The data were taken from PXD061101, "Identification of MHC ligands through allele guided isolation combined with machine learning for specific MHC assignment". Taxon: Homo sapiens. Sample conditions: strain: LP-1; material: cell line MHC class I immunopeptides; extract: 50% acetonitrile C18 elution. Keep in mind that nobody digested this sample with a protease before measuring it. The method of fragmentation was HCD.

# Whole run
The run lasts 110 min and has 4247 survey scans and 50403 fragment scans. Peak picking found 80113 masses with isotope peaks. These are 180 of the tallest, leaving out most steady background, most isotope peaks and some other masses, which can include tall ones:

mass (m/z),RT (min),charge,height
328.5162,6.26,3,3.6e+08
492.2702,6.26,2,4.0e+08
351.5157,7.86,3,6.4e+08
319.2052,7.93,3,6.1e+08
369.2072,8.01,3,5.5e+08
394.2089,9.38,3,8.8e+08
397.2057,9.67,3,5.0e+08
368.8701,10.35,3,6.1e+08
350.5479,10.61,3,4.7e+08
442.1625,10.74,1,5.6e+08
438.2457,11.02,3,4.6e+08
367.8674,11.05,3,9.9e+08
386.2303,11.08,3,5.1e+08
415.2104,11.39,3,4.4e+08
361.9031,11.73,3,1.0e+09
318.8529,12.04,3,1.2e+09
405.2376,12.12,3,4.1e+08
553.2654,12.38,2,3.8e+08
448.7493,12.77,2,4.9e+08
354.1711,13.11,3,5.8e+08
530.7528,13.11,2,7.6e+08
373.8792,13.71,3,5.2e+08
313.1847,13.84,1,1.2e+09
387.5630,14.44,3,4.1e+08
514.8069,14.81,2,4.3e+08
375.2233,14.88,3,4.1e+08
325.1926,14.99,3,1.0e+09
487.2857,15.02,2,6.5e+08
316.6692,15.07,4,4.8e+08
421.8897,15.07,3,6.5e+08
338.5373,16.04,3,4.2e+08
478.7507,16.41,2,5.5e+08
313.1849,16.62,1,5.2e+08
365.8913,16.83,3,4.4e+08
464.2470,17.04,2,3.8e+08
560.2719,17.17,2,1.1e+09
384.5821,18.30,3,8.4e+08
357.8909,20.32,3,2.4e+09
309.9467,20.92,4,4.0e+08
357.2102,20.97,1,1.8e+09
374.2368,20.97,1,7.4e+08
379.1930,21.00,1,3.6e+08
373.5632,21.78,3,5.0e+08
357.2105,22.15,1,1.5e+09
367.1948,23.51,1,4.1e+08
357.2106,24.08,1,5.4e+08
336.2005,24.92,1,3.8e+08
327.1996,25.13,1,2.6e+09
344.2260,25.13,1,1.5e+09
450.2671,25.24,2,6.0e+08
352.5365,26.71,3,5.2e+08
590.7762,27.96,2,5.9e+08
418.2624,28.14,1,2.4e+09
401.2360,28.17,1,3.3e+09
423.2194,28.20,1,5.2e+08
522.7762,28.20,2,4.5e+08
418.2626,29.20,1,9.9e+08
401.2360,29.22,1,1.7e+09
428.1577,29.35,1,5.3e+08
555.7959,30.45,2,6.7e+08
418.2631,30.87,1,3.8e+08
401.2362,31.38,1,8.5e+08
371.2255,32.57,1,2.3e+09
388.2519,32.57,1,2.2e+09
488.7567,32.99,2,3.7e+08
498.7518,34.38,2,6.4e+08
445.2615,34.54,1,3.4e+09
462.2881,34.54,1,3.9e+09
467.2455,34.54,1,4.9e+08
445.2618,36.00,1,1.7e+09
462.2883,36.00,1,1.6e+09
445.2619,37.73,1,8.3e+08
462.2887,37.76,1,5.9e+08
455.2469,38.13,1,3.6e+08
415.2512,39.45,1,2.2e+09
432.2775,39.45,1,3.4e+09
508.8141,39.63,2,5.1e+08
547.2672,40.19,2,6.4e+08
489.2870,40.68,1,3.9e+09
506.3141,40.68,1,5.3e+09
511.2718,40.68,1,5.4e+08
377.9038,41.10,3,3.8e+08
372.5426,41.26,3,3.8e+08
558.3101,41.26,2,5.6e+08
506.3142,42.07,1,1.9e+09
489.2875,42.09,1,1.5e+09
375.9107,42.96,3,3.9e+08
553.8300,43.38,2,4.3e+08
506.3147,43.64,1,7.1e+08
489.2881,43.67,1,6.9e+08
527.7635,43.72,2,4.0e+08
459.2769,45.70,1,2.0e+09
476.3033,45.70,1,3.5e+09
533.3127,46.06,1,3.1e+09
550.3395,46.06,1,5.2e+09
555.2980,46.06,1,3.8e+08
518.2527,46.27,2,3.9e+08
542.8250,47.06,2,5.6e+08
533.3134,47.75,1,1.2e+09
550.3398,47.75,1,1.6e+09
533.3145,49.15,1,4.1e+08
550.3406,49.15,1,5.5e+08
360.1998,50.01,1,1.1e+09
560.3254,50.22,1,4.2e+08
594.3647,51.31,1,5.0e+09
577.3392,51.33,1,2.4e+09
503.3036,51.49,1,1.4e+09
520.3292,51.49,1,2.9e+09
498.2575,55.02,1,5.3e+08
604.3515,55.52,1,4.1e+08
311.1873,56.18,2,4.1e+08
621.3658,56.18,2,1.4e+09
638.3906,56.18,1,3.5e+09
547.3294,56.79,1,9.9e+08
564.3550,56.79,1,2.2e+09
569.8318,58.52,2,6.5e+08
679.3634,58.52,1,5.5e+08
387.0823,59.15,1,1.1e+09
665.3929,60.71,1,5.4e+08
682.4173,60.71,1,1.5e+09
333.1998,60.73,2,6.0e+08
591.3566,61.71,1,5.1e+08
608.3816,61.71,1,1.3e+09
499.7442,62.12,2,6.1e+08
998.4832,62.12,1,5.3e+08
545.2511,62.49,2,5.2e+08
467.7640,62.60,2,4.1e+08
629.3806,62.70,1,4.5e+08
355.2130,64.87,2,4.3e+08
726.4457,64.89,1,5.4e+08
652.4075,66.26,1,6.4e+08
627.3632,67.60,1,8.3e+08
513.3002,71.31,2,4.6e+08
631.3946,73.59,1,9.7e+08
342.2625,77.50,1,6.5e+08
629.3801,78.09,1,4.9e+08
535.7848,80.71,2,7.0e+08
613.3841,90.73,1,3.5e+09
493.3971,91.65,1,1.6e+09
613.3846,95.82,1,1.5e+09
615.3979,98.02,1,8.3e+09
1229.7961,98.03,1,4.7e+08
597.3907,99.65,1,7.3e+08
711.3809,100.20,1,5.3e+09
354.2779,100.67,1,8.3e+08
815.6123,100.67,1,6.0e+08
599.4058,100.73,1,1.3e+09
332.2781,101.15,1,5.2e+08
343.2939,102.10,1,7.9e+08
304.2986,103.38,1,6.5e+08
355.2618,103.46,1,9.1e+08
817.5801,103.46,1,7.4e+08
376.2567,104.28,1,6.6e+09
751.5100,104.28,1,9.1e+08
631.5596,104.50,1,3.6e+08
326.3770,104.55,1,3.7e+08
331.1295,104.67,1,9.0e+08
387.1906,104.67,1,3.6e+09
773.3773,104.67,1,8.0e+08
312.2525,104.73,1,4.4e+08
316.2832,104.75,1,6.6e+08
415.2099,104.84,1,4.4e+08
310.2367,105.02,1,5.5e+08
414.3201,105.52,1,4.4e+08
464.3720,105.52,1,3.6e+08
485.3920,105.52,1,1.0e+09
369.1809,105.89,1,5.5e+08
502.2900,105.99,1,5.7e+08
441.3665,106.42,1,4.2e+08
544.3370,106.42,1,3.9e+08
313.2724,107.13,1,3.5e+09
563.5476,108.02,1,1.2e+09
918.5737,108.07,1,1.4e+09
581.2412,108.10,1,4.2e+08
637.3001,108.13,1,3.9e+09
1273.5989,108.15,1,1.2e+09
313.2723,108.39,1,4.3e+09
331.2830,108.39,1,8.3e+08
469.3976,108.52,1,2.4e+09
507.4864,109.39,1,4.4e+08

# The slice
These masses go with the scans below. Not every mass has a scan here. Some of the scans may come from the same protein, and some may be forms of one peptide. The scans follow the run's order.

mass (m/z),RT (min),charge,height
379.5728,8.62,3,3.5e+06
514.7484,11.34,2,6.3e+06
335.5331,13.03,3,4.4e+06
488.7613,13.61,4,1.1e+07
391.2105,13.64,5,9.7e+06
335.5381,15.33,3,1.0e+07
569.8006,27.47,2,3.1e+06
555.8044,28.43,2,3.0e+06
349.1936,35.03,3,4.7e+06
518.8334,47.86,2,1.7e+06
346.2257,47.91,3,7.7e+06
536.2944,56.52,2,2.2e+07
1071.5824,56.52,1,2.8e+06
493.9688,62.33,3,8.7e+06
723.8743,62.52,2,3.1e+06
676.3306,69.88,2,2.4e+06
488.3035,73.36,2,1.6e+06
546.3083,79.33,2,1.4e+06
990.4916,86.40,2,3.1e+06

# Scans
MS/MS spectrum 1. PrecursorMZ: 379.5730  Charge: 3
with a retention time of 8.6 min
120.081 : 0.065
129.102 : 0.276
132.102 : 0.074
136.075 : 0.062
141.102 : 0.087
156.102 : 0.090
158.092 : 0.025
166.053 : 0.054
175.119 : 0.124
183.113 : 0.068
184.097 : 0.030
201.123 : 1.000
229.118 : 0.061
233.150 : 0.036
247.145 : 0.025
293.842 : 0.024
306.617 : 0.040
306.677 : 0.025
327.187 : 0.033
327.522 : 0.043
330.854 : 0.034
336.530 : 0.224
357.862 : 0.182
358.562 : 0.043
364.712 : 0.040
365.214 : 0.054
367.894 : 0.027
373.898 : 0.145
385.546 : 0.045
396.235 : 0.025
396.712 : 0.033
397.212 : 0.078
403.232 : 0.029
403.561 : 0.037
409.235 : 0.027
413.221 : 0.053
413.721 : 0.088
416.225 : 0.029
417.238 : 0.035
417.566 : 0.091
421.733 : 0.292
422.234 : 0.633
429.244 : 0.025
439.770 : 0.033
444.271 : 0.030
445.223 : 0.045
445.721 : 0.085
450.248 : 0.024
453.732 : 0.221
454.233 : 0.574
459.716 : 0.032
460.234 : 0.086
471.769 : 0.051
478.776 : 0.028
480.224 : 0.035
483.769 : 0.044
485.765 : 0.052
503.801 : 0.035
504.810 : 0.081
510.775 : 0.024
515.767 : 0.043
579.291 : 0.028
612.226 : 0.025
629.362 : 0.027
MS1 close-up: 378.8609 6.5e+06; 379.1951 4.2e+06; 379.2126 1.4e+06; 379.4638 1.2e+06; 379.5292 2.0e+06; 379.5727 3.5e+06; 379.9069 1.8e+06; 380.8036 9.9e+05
Peak annotations:
132.102	y1 +L
233.150	y2 +T
504.810	y8^2+
403.232	b3-NH3
444.271	b7-NH3^2+
373.898	p-NH3^3+
136.075	immonium Y
Ranking:
1. KYKDKIKTL, probability 90%
Source protein: Transport and Golgi organization protein 1 homolog (MIA3, Q5JRA6)

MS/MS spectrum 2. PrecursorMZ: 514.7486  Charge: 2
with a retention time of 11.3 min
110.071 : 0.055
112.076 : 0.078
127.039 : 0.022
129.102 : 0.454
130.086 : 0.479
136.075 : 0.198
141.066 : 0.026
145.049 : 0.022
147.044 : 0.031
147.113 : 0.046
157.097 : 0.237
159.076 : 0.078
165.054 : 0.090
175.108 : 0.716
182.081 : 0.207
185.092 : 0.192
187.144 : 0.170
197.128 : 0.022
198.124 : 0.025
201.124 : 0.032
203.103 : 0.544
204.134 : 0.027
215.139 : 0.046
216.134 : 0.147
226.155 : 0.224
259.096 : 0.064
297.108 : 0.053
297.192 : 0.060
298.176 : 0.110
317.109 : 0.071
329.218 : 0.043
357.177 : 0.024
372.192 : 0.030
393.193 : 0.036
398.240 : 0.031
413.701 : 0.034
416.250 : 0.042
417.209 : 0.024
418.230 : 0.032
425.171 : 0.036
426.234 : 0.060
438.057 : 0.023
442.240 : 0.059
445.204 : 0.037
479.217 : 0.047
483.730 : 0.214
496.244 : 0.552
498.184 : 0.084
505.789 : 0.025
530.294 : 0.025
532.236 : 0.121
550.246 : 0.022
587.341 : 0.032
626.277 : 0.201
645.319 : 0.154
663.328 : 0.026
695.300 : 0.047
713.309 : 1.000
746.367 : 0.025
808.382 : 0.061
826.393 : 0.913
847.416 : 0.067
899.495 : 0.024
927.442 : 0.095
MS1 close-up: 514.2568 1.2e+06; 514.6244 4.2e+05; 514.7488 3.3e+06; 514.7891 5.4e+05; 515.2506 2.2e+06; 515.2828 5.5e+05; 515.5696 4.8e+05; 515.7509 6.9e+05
Peak annotations:
182.081	y1 +Y
297.108	y2 +D
498.184	y5 +SGG
626.277	y6 +K
713.309	y7 +S
826.393	y8 +I
413.701	y8^2+
927.442	y9 +T
203.103	b2 +TT
847.416	b9
695.300	y7-H2O
808.382	y8-H2O
185.092	b2-H2O
298.176	b3-H2O
175.108	a2
187.144	int(TI-CO)
197.128	int(TI-H2O)
198.124	int(SK-H2O)
201.124	int(IS)
215.139	int(TI)
216.134	int(SK)
317.109	int(SGGD)
329.218	int(ISK)
416.250	int(ISKS)
136.075	immonium Y
Ranking:
1. TTISKSGGDY, probability 99%
Source protein: Large neutral amino acids transporter small subunit 1 (SLC7A5, Q01650) (or a close relative)

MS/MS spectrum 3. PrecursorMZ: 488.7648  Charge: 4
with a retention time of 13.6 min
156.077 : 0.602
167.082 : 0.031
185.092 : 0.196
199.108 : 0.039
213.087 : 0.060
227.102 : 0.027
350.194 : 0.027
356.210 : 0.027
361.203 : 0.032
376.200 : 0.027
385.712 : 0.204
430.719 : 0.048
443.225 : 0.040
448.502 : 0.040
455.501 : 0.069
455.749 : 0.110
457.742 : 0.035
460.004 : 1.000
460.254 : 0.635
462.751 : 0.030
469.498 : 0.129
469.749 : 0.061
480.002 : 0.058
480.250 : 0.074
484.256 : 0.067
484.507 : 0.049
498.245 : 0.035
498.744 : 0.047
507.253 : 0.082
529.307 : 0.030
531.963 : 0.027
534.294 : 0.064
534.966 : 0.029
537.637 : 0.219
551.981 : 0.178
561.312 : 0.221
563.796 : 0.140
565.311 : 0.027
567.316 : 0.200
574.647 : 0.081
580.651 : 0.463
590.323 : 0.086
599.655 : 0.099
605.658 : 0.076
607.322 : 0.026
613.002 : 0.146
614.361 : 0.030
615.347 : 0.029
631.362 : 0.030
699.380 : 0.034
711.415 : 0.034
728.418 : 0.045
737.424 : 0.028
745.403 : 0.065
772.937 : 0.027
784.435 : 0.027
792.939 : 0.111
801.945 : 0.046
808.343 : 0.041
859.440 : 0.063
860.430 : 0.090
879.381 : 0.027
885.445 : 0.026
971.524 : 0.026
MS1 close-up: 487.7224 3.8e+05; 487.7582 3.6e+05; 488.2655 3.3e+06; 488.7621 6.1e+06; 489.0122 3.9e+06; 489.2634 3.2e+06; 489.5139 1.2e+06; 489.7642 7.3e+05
Peak annotations:
156.077	y1 +H
699.380	y5
350.194	y5^2+
385.712	y6^2+ +A
885.445	y7 +D
443.225	y7^2+
507.253	y8^2+ +Q
563.796	y9^2+ +I
376.200	y9^3+
537.637	y13^3+
580.651	y14^3+ +E
613.002	y15^3+ +P
460.004	y15^4+
213.087	b2 +DP
534.294	b9^2+
599.655	b15^3+
498.245	y8-H2O^2+
498.744	y8-NH3^2+
185.092	a2
484.256	p-H2O^4+
484.507	p-NH3^4+
711.415	int(PETRVK)
460.254	y15^4+ isotope
Ranking:
1. DPETRVKIQDAHRLHH, probability 90%
Source protein: WD repeat-containing protein 1 (WDR1, O75083)

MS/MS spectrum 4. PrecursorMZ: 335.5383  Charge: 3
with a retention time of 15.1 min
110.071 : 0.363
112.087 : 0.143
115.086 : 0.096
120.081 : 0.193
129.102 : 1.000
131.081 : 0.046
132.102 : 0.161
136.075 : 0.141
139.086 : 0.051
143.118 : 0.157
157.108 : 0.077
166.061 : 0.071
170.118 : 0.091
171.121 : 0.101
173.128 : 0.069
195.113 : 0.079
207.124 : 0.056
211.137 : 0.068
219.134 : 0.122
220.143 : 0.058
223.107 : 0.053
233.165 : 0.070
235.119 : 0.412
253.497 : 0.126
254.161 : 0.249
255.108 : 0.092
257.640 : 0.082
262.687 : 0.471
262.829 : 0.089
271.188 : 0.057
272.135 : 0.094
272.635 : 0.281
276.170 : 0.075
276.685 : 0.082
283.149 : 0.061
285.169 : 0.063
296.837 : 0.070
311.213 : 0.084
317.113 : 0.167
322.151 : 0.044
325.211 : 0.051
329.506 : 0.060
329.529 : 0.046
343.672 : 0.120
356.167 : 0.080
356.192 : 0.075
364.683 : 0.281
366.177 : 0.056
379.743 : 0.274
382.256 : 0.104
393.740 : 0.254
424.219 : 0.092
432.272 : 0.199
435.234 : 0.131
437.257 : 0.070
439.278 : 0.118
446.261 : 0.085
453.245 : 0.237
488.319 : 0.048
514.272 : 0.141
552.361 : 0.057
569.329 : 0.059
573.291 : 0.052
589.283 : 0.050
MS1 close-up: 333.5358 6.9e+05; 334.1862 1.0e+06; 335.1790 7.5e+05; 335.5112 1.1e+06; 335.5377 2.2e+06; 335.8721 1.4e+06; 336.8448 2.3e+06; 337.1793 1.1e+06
Peak annotations:
132.102	y1 +L
219.134	y2 +S
356.192	y3 +H
453.245	y4 +P
254.161	b2 +RP
382.256	b3 +K
439.278	b4 +G
220.143	b4^2+
552.361	b5 +L
276.685	b5^2+
325.211	b6^2+ +P
393.740	b7^2+ +H
437.257	b8^2+ +S
435.234	y4-H2O
211.137	b4-H2O^2+
322.151	int(PHS)
110.071	immonium H
112.087	immonium R-NH3
Ranking:
1. RPKGLPHSL, probability 99%
Source protein: T-cell differentiation antigen CD6 (CD6, P30203)

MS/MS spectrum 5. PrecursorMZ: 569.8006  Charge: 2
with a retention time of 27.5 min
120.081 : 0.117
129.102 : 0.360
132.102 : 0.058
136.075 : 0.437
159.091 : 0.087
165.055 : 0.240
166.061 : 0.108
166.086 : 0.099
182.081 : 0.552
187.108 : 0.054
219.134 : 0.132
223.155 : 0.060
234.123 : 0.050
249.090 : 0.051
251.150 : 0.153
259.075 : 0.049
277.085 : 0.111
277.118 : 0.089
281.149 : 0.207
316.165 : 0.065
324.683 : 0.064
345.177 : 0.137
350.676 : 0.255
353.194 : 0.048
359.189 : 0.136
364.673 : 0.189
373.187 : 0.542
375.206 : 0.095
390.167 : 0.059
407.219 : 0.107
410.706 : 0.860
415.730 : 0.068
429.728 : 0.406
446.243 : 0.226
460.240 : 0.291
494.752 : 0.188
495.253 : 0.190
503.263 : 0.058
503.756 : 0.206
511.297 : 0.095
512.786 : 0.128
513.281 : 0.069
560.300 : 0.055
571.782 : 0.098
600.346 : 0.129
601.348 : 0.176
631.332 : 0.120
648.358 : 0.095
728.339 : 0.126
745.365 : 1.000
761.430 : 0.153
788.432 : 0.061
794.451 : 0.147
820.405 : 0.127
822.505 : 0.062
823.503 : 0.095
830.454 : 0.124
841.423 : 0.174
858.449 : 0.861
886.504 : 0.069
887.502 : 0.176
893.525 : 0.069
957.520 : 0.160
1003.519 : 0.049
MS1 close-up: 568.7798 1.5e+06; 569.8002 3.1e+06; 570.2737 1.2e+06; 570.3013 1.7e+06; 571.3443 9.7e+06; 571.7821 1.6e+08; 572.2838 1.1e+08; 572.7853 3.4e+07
Peak annotations:
182.081	y1 +Y
281.149	y2 +V
375.206	b3 +KVM(+15.99)
503.263	b4 +Q
316.165	b5^2+ +Q
745.365	b6 +N
373.187	b6^2+
858.449	b7 +L
429.728	b7^2+
957.520	b8 +V
728.339	b6-NH3
364.673	b6-NH3^2+
794.451	b7-CH4SO
841.423	b7-NH3
893.525	b8-CH4SO
830.454	a7
136.075	immonium Y
Ranking:
1. KVM(+15.99)QQNLVY, probability 99%
Source protein: Cartilage-associated protein (CRTAP, O75718)

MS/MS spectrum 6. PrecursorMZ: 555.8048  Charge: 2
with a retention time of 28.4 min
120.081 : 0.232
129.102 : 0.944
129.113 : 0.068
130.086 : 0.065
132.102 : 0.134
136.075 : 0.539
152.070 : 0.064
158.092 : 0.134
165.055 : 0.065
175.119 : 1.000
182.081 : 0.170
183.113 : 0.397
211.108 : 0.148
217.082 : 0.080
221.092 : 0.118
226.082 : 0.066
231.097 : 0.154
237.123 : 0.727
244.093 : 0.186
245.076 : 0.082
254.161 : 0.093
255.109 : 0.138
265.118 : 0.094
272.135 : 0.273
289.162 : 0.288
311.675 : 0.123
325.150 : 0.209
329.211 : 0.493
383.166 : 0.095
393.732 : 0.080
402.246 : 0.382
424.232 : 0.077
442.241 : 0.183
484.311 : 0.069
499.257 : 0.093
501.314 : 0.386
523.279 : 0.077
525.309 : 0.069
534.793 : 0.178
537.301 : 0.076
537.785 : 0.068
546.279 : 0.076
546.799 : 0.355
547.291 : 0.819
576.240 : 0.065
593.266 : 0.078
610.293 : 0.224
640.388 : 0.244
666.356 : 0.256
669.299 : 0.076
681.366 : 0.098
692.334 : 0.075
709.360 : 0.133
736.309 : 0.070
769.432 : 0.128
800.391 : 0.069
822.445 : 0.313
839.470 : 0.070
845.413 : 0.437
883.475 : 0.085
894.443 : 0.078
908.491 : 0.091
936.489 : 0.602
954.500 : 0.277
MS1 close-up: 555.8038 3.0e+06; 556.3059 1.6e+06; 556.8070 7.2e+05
Peak annotations:
175.119	y1 +R
289.162	y2 +N
402.246	y3 +L
501.314	y4 +V
329.211	y5^2+ +R
393.732	y6^2+ +E
211.108	b2 +(-17.03)-QV
325.150	b3 +N
610.293	b5 +ER
709.360	b6 +V
822.445	b7 +L
936.489	b8 +N
158.092	y1-NH3
272.135	y2-NH3
640.388	y5-NH3
769.432	y6-NH3
883.475	y7-NH3
442.241	y7-NH3^2+
593.266	b5-NH3
692.334	b6-NH3
183.113	a2
681.366	a6
908.491	a8
546.799	p-H2O^2+
547.291	p-NH3^2+
226.082	int(NE-H2O)
244.093	int(NE)
129.113	immonium R
Ranking:
1. (-17.03)-QVNERVLNR, probability 99%
Source protein: TCF3 fusion partner (TFPT, P0C1Z6)

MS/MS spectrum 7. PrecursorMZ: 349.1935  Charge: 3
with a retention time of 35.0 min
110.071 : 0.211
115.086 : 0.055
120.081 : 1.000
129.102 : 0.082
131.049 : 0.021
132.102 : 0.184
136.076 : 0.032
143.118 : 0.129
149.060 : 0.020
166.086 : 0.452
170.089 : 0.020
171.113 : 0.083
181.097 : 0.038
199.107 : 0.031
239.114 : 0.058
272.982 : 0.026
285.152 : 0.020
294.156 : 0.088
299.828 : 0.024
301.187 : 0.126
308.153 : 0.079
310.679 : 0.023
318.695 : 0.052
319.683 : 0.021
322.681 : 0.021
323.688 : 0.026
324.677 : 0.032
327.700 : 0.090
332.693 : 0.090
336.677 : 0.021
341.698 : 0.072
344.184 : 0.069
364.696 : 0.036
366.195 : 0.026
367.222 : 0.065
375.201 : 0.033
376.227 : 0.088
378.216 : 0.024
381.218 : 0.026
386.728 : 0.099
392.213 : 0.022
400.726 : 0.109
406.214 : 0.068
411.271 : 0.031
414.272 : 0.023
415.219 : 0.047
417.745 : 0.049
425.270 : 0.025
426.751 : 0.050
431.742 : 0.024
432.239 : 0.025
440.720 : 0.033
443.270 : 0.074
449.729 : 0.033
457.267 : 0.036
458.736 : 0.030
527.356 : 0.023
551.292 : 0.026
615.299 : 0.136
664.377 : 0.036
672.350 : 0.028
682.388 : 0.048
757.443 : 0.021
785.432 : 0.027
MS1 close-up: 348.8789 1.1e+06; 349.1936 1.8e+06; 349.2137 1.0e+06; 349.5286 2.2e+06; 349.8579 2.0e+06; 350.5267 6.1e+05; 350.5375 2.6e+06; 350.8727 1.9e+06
Peak annotations:
166.086	y1 +F
239.114	b2 +HT
285.152	b5^2+ +KTT
682.388	b6 +L
341.698	b6^2+
551.292	b5-H2O
664.377	b6-H2O
332.693	b6-H2O^2+
381.218	b7-H2O^2+
431.742	b8-H2O^2+
432.239	b8-NH3^2+
171.113	int(PT-CO)
181.097	int(PT-H2O)
199.107	int(PT)
110.071	immonium H
120.081	immonium F
Ranking:
1. HTKTTLPTF, probability 90%
Source protein: Sorting nexin-5 (SNX5, Q9Y5X3)

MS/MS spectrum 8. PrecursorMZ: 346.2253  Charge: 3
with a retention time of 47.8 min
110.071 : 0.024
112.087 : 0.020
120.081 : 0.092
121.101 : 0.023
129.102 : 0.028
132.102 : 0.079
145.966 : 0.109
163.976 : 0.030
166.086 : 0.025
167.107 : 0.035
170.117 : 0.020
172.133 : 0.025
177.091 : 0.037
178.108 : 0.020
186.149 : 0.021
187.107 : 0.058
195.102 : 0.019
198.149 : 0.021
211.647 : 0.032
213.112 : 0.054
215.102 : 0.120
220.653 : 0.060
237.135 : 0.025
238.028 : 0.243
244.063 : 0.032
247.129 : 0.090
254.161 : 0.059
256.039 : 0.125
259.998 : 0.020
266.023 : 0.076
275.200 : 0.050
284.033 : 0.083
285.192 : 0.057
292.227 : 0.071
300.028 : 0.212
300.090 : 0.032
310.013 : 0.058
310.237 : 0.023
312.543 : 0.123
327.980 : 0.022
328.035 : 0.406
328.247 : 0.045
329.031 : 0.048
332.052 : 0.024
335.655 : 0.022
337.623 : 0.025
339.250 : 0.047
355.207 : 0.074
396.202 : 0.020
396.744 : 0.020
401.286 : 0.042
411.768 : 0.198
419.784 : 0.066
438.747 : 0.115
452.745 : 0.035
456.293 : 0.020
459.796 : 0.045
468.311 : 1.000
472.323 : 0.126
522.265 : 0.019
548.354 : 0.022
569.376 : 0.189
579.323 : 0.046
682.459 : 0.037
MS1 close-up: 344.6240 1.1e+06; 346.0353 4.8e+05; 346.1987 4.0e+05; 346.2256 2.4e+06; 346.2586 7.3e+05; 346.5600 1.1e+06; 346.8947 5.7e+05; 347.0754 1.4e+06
Peak annotations:
132.102	y1 +I
401.286	y3 +RL
472.323	y4 +A
569.376	y5 +P
285.192	y5^2+
682.459	y6 +L
419.784	y7^2+ +R
468.311	y8^2+ +P
312.543	y8^3+
355.207	b3 +TPR
178.108	b3^2+
396.744	b7^2+
459.796	y8-NH3^2+
112.087	immonium R-NH3
Ranking:
1. TPRLPARLI, probability 99%
Source protein: Translocating chain-associated membrane protein 2 (TRAM2, Q15035)

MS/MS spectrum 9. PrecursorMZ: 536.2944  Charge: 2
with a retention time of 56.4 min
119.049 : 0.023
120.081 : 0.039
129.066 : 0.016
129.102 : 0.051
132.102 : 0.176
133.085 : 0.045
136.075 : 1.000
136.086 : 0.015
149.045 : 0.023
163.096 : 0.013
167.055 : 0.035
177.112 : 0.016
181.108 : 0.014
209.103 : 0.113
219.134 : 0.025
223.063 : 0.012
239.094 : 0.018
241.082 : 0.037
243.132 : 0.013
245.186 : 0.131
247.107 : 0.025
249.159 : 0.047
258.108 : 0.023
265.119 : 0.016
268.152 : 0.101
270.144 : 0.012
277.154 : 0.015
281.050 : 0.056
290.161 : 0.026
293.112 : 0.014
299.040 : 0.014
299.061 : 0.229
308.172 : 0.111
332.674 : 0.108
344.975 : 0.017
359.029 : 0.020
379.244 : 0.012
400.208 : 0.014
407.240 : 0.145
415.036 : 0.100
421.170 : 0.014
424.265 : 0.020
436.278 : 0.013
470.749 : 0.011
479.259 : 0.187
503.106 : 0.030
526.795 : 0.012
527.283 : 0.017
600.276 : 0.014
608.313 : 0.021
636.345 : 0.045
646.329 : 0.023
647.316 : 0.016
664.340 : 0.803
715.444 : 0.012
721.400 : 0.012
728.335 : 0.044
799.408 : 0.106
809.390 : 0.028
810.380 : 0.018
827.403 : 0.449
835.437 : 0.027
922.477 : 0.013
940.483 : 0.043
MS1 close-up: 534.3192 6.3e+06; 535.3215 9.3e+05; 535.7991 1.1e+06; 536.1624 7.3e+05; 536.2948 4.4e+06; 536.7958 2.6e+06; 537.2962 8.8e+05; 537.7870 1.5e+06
Peak annotations:
132.102	y1 +L
245.186	y2 +I
209.103	b2 +HA
308.172	b3 +V
407.240	b4 +V
268.152	b5^2+ +Q
664.340	b6 +E
332.674	b6^2+
827.403	b7 +Y
940.483	b8 +I
470.749	b8^2+
290.161	b3-H2O
646.329	b6-H2O
647.316	b6-NH3
809.390	b7-H2O
810.380	b7-NH3
922.477	b8-H2O
181.108	a2
379.244	a4
636.345	a6
799.408	a7
249.159	int(YI-CO)
258.108	int(QE)
265.119	int(EY-CO)
277.154	int(YI)
293.112	int(EY)
421.170	int(QEY)
136.075	immonium Y
Ranking:
1. HAVVQEYIL, probability 99%
Source protein: Translocating chain-associated membrane protein 2 (TRAM2, Q15035)

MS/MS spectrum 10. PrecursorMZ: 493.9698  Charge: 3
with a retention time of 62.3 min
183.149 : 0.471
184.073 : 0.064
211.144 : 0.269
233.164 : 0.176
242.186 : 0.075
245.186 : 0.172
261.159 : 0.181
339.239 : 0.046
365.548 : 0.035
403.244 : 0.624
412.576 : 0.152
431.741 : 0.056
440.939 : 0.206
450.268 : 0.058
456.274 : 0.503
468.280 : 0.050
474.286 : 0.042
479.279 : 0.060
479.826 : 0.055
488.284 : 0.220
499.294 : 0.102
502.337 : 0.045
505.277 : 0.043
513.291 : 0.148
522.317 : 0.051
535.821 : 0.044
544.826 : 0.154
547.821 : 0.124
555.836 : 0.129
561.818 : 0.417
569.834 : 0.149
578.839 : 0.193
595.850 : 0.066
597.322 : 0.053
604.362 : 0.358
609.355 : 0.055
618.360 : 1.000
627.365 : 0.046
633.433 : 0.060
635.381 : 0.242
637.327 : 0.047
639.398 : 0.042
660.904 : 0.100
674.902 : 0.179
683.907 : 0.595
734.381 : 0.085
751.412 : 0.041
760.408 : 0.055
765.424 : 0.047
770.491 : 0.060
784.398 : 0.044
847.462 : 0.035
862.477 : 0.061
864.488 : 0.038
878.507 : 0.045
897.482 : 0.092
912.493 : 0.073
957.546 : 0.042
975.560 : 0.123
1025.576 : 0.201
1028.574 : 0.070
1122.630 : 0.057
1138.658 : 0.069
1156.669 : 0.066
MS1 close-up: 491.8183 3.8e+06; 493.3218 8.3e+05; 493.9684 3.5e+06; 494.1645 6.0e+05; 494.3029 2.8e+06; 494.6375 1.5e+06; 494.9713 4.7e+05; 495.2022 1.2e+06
Peak annotations:
245.186	y2 +LL
633.433	y5 +KIF
770.491	y6 +H
450.268	y7^2+ +E
1028.574	y8 +E
1156.669	y9 +K
578.839	y9^2+
635.381	y10^2+ +L
683.907	y11^2+ +P
456.274	y11^3+
211.144	b2 +LP
847.462	b7
975.560	b8 +K
488.284	b8^2+
544.826	b9^2+ +I
618.360	b10^2+ +F
674.902	b11^2+ +L
1138.658	y9-H2O
569.834	y9-H2O^2+
957.546	b8-H2O
479.279	b8-H2O^2+
535.821	b9-H2O^2+
609.355	b10-H2O^2+
183.149	a2
233.164	int(IF-CO)
242.186	int(LK)
261.159	int(IF)
339.239	int(PLK)
468.280	int(PLKE)
502.337	int(KIFL)
597.322	int(PLKEE)
734.381	int(PLKEEH)
Ranking:
1. LPLKEEHKIFLL, probability 99%
Source protein: Serine/threonine-protein phosphatase 2A 56 kDa regulatory subunit gamma isoform (PPP2R5C, Q13362)

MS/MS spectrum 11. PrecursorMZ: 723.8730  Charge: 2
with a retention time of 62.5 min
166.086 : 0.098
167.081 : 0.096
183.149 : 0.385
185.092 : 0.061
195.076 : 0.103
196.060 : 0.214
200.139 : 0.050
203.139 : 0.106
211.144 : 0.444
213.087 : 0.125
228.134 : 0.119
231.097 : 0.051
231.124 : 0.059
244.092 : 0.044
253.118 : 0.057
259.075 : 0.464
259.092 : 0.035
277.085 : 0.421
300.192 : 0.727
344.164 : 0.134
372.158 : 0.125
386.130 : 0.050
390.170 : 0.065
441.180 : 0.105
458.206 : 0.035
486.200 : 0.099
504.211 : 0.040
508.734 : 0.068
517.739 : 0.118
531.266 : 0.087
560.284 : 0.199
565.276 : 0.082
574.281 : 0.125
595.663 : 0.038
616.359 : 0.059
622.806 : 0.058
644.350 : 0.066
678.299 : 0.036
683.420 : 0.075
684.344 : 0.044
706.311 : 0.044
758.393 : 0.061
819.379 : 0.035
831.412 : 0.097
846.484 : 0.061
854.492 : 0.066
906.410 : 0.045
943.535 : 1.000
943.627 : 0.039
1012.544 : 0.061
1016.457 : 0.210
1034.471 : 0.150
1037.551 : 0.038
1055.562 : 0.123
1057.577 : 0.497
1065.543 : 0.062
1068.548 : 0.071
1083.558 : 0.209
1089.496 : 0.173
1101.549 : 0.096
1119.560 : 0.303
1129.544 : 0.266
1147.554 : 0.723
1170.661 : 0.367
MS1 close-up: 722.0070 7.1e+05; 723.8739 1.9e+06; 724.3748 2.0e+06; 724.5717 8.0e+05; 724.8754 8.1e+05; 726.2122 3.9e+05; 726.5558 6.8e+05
Peak annotations:
203.139	y2 +LA
300.192	y3 +P
683.420	y6 +RNL
846.484	y7 +Y
943.535	y8 +P
1057.577	y9 +N
1170.661	y10 +I
277.085	b2 +EM(+15.99)
390.170	b3 +I
504.211	b4 +N
1034.471	b8
517.739	b8^2+
1147.554	b9 +L
574.281	b9^2+
622.806	b10^2+ +P
213.087	b2-CH4SO
259.075	b2-H2O
372.158	b3-H2O
486.200	b4-H2O
1016.457	b8-H2O
508.734	b8-H2O^2+
1083.558	b9-CH4SO
1129.544	b9-H2O
565.276	b9-H2O^2+
1119.560	a9
183.149	int(LP-CO)
200.139	int(IN-CO)
211.144	int(LP)
228.134	int(IN)
531.266	int(NPYR)
644.350	int(PYRNL)
Ranking:
1. EM(+15.99)INPYRNLPLA, probability 99%
Source protein: Large neutral amino acids transporter small subunit 1 (SLC7A5, Q01650)

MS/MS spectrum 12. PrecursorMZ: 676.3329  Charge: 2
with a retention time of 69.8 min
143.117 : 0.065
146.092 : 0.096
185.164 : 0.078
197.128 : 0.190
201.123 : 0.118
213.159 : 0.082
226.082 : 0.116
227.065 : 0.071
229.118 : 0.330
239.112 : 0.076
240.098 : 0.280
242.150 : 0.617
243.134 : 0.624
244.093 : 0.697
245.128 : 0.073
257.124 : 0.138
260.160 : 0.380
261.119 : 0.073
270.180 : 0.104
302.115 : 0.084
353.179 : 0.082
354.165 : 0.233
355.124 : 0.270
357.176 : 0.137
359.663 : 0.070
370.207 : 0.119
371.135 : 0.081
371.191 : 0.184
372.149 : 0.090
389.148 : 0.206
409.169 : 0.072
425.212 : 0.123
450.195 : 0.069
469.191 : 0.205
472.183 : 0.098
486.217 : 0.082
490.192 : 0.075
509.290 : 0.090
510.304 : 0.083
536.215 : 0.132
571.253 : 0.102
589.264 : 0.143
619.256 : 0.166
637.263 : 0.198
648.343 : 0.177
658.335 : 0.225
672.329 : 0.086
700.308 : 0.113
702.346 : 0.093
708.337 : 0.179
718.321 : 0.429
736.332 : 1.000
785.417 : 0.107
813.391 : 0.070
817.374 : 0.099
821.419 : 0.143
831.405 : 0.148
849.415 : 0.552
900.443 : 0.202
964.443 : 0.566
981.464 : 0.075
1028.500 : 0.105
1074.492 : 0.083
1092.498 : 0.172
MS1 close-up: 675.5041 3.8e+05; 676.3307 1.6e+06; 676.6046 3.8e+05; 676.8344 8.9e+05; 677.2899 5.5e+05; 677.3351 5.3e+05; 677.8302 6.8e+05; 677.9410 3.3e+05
Peak annotations:
260.160	y2 +QL
245.128	b2 +FP
536.215	b5 +M(+15.99)GS
637.263	b6 +T
736.332	b7 +V
849.415	b8 +L
964.443	b9 +D
1092.498	b10 +Q
242.150	y2-H2O
243.134	y2-NH3
370.207	y3-H2O
371.191	y3-NH3
486.217	y4-NH3
619.256	b6-H2O
672.329	b7-CH4SO
718.321	b7-H2O
785.417	b8-CH4SO
831.405	b8-H2O
900.443	b9-CH4SO
1028.500	b10-CH4SO
1074.492	b10-H2O
708.337	a7
821.419	a8
302.115	int(PM(+15.99)G)
357.176	int(LDQ)
372.149	int(DQQ)
389.148	int(PM(+15.99)GS)
490.192	int(PM(+15.99)GST)
589.264	int(PM(+15.99)GSTV)
Ranking:
1. FPM(+15.99)GSTVLDQQL, probability 95%
2. PFM(+15.99)GSTVLDQQL, probability 5%
Two adjacent residues could be the other way round.
Source protein: WD repeat-containing protein 1 (WDR1, O75083)

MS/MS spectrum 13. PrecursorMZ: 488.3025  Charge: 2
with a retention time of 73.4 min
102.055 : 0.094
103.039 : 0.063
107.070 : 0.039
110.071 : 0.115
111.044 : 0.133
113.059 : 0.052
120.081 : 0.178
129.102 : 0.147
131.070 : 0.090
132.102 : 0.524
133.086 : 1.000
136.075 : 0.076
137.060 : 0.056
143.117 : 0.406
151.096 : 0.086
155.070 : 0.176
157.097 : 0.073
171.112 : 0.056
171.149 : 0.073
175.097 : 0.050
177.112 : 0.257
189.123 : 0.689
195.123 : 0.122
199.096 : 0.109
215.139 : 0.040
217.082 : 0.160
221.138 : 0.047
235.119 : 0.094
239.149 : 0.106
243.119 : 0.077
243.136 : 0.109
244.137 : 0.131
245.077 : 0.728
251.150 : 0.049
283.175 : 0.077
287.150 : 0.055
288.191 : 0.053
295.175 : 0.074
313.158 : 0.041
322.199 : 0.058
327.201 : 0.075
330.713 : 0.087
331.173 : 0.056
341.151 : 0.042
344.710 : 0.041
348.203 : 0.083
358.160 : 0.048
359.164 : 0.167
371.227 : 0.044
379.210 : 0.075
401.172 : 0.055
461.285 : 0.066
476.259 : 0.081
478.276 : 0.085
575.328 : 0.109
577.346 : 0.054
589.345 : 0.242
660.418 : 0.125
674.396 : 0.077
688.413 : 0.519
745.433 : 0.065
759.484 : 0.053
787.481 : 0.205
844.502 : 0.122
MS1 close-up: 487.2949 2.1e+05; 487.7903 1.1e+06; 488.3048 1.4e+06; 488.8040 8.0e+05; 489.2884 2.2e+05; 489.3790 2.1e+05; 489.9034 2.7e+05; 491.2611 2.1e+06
Peak annotations:
132.102	y1 +L
189.123	y2 +G
288.191	y3 +V
348.203	b3 +LPH
461.285	b4 +L
589.345	b5 +Q
295.175	b5^2+
688.413	b6 +V
344.710	b6^2+
787.481	b7 +V
844.502	b8 +G
171.112	y2-H2O
660.418	a6
759.484	a7
327.201	int(QVV)
379.210	int(HLQ)
476.259	int(PHLQ)
478.276	int(HLQV)
575.328	int(PHLQV)
674.396	int(PHLQVV)
110.071	immonium H
Ranking:
1. LPHLQVVGL, probability 99%
Source protein: Histone-arginine methyltransferase METTL23 (METTL23, Q86XA0)

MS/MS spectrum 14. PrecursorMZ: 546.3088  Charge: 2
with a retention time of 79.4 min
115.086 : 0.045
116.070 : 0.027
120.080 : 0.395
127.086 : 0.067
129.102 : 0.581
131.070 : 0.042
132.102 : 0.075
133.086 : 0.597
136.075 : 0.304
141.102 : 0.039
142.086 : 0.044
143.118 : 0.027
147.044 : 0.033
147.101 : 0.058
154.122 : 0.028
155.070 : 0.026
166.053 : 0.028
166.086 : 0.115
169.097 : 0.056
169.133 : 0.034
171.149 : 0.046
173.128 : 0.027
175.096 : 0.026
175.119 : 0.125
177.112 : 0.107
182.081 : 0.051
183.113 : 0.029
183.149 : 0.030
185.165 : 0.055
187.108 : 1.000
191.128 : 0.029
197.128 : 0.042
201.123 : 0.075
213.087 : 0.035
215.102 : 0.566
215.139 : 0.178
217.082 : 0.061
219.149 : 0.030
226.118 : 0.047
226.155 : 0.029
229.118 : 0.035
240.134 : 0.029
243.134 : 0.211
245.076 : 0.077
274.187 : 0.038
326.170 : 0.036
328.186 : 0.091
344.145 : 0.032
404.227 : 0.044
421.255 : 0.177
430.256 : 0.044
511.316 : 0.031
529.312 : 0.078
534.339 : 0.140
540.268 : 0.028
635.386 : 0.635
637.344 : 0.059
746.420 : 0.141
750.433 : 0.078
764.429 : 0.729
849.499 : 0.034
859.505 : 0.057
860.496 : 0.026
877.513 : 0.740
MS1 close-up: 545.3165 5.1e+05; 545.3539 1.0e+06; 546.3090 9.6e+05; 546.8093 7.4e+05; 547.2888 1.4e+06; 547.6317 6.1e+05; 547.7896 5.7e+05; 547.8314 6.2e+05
Peak annotations:
175.119	y1 +R
274.187	y2 +V
421.255	y3 +F
534.339	y4 +I
635.386	y5 +T
764.429	y6 +E
877.513	y7 +L
215.102	b2 +DV
328.186	b3 +L
404.227	y3-NH3
746.420	y6-H2O
859.505	y7-H2O
430.256	y7-H2O^2+
540.268	b5-H2O
187.108	a2
197.128	int(TI-H2O)
215.139	int(TI)
243.134	int(LE)
120.080	immonium F
Ranking:
1. DVLETIFVR, probability 99%
Source protein: Autophagy-related protein 13 (ATG13, O75143)

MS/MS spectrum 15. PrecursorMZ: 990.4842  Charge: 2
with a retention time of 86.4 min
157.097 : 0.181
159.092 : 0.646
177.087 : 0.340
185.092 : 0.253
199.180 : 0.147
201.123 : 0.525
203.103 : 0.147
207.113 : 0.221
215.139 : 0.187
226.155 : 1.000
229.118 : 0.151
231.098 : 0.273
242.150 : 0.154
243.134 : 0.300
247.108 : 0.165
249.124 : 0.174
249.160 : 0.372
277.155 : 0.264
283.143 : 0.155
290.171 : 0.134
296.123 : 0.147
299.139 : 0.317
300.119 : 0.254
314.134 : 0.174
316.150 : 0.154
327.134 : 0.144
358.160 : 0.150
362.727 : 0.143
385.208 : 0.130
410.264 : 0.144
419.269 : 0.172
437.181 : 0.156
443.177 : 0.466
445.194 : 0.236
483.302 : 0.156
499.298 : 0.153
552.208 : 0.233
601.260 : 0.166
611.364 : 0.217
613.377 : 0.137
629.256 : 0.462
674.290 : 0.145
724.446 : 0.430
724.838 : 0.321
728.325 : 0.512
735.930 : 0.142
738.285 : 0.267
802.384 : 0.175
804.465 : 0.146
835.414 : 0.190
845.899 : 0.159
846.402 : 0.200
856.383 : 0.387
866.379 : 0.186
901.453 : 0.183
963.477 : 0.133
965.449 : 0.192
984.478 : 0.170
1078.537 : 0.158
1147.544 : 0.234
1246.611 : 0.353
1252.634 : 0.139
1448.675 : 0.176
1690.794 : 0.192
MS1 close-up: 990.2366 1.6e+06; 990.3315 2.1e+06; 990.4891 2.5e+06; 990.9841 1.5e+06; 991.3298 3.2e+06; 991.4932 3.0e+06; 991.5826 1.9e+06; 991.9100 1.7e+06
Peak annotations:
177.087	y2 +SA
290.171	y3 +L
1252.634	y11
185.092	b2 +PS
314.134	b3 +E
443.177	b4 +E
629.256	b5 +W
728.325	b6 +V
856.383	b7 +Q
984.478	b8 +K
1147.544	b9 +Y
1246.611	b10 +V
1448.675	b12 +SD
724.838	b12^2+
1690.794	b14 +LE
845.899	b14^2+
296.123	b3-H2O
157.097	a2
601.260	a5
316.150	int(SDL)
358.160	int(DLE)
445.194	int(SDLE)
159.092	immonium W
846.402	b14^2+ isotope
Ranking:
1. PSEEWVQKYVSDLELSA, probability 99%
Source protein: C-C motif chemokine 3-like 1 (CCL3L1, P16619) (or a close relative)

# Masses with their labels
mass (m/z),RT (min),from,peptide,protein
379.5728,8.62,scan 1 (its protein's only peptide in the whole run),KYKDKIKTL,MIA3 (rests on one peptide)
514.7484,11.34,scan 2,TTISKSGGDY,SLC7A5 (or a close relative)
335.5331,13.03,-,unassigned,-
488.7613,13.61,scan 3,DPETRVKIQDAHRLHH,WDR1
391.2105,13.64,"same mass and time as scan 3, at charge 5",DPETRVKIQDAHRLHH,WDR1
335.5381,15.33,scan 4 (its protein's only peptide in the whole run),RPKGLPHSL,CD6 (rests on one peptide)
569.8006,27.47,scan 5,KVM(+15.99)QQNLVY,CRTAP
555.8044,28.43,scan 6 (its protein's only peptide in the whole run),(-17.03)-QVNERVLNR,TFPT (rests on one peptide)
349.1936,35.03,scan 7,HTKTTLPTF,SNX5
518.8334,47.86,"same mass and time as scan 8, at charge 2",TPRLPARLI,TRAM2
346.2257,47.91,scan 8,TPRLPARLI,TRAM2
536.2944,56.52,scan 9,HAVVQEYIL,TRAM2
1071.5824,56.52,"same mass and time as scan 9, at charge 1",HAVVQEYIL,TRAM2
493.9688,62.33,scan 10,LPLKEEHKIFLL,PPP2R5C
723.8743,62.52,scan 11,EM(+15.99)INPYRNLPLA,SLC7A5
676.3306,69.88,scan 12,FPM(+15.99)GSTVLDQQL,WDR1
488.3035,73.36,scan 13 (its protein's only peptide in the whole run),LPHLQVVGL,METTL23 (rests on one peptide)
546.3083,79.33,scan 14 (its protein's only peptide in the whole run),DVLETIFVR,ATG13 (rests on one peptide)
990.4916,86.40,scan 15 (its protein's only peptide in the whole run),PSEEWVQKYVSDLELSA,CCL3L1 (or a close relative) (rests on one peptide)

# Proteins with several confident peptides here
- Scans 2 and 11: 2 peptides of Large neutral amino acids transporter small subunit 1 (SLC7A5, Q01650). These scans cover residues 108-117 and 266-277 of its 507 residues. 1 of the peptides could also come from a close relative.
- Scans 3 and 12: 2 peptides of WD repeat-containing protein 1 (WDR1, O75083). These scans cover residues 272-283 and 563-578 of its 606 residues.
- Scans 8 and 9: 2 peptides of Translocating chain-associated membrane protein 2 (TRAM2, Q15035). These scans cover residues 89-97 and 334-342 of its 370 residues.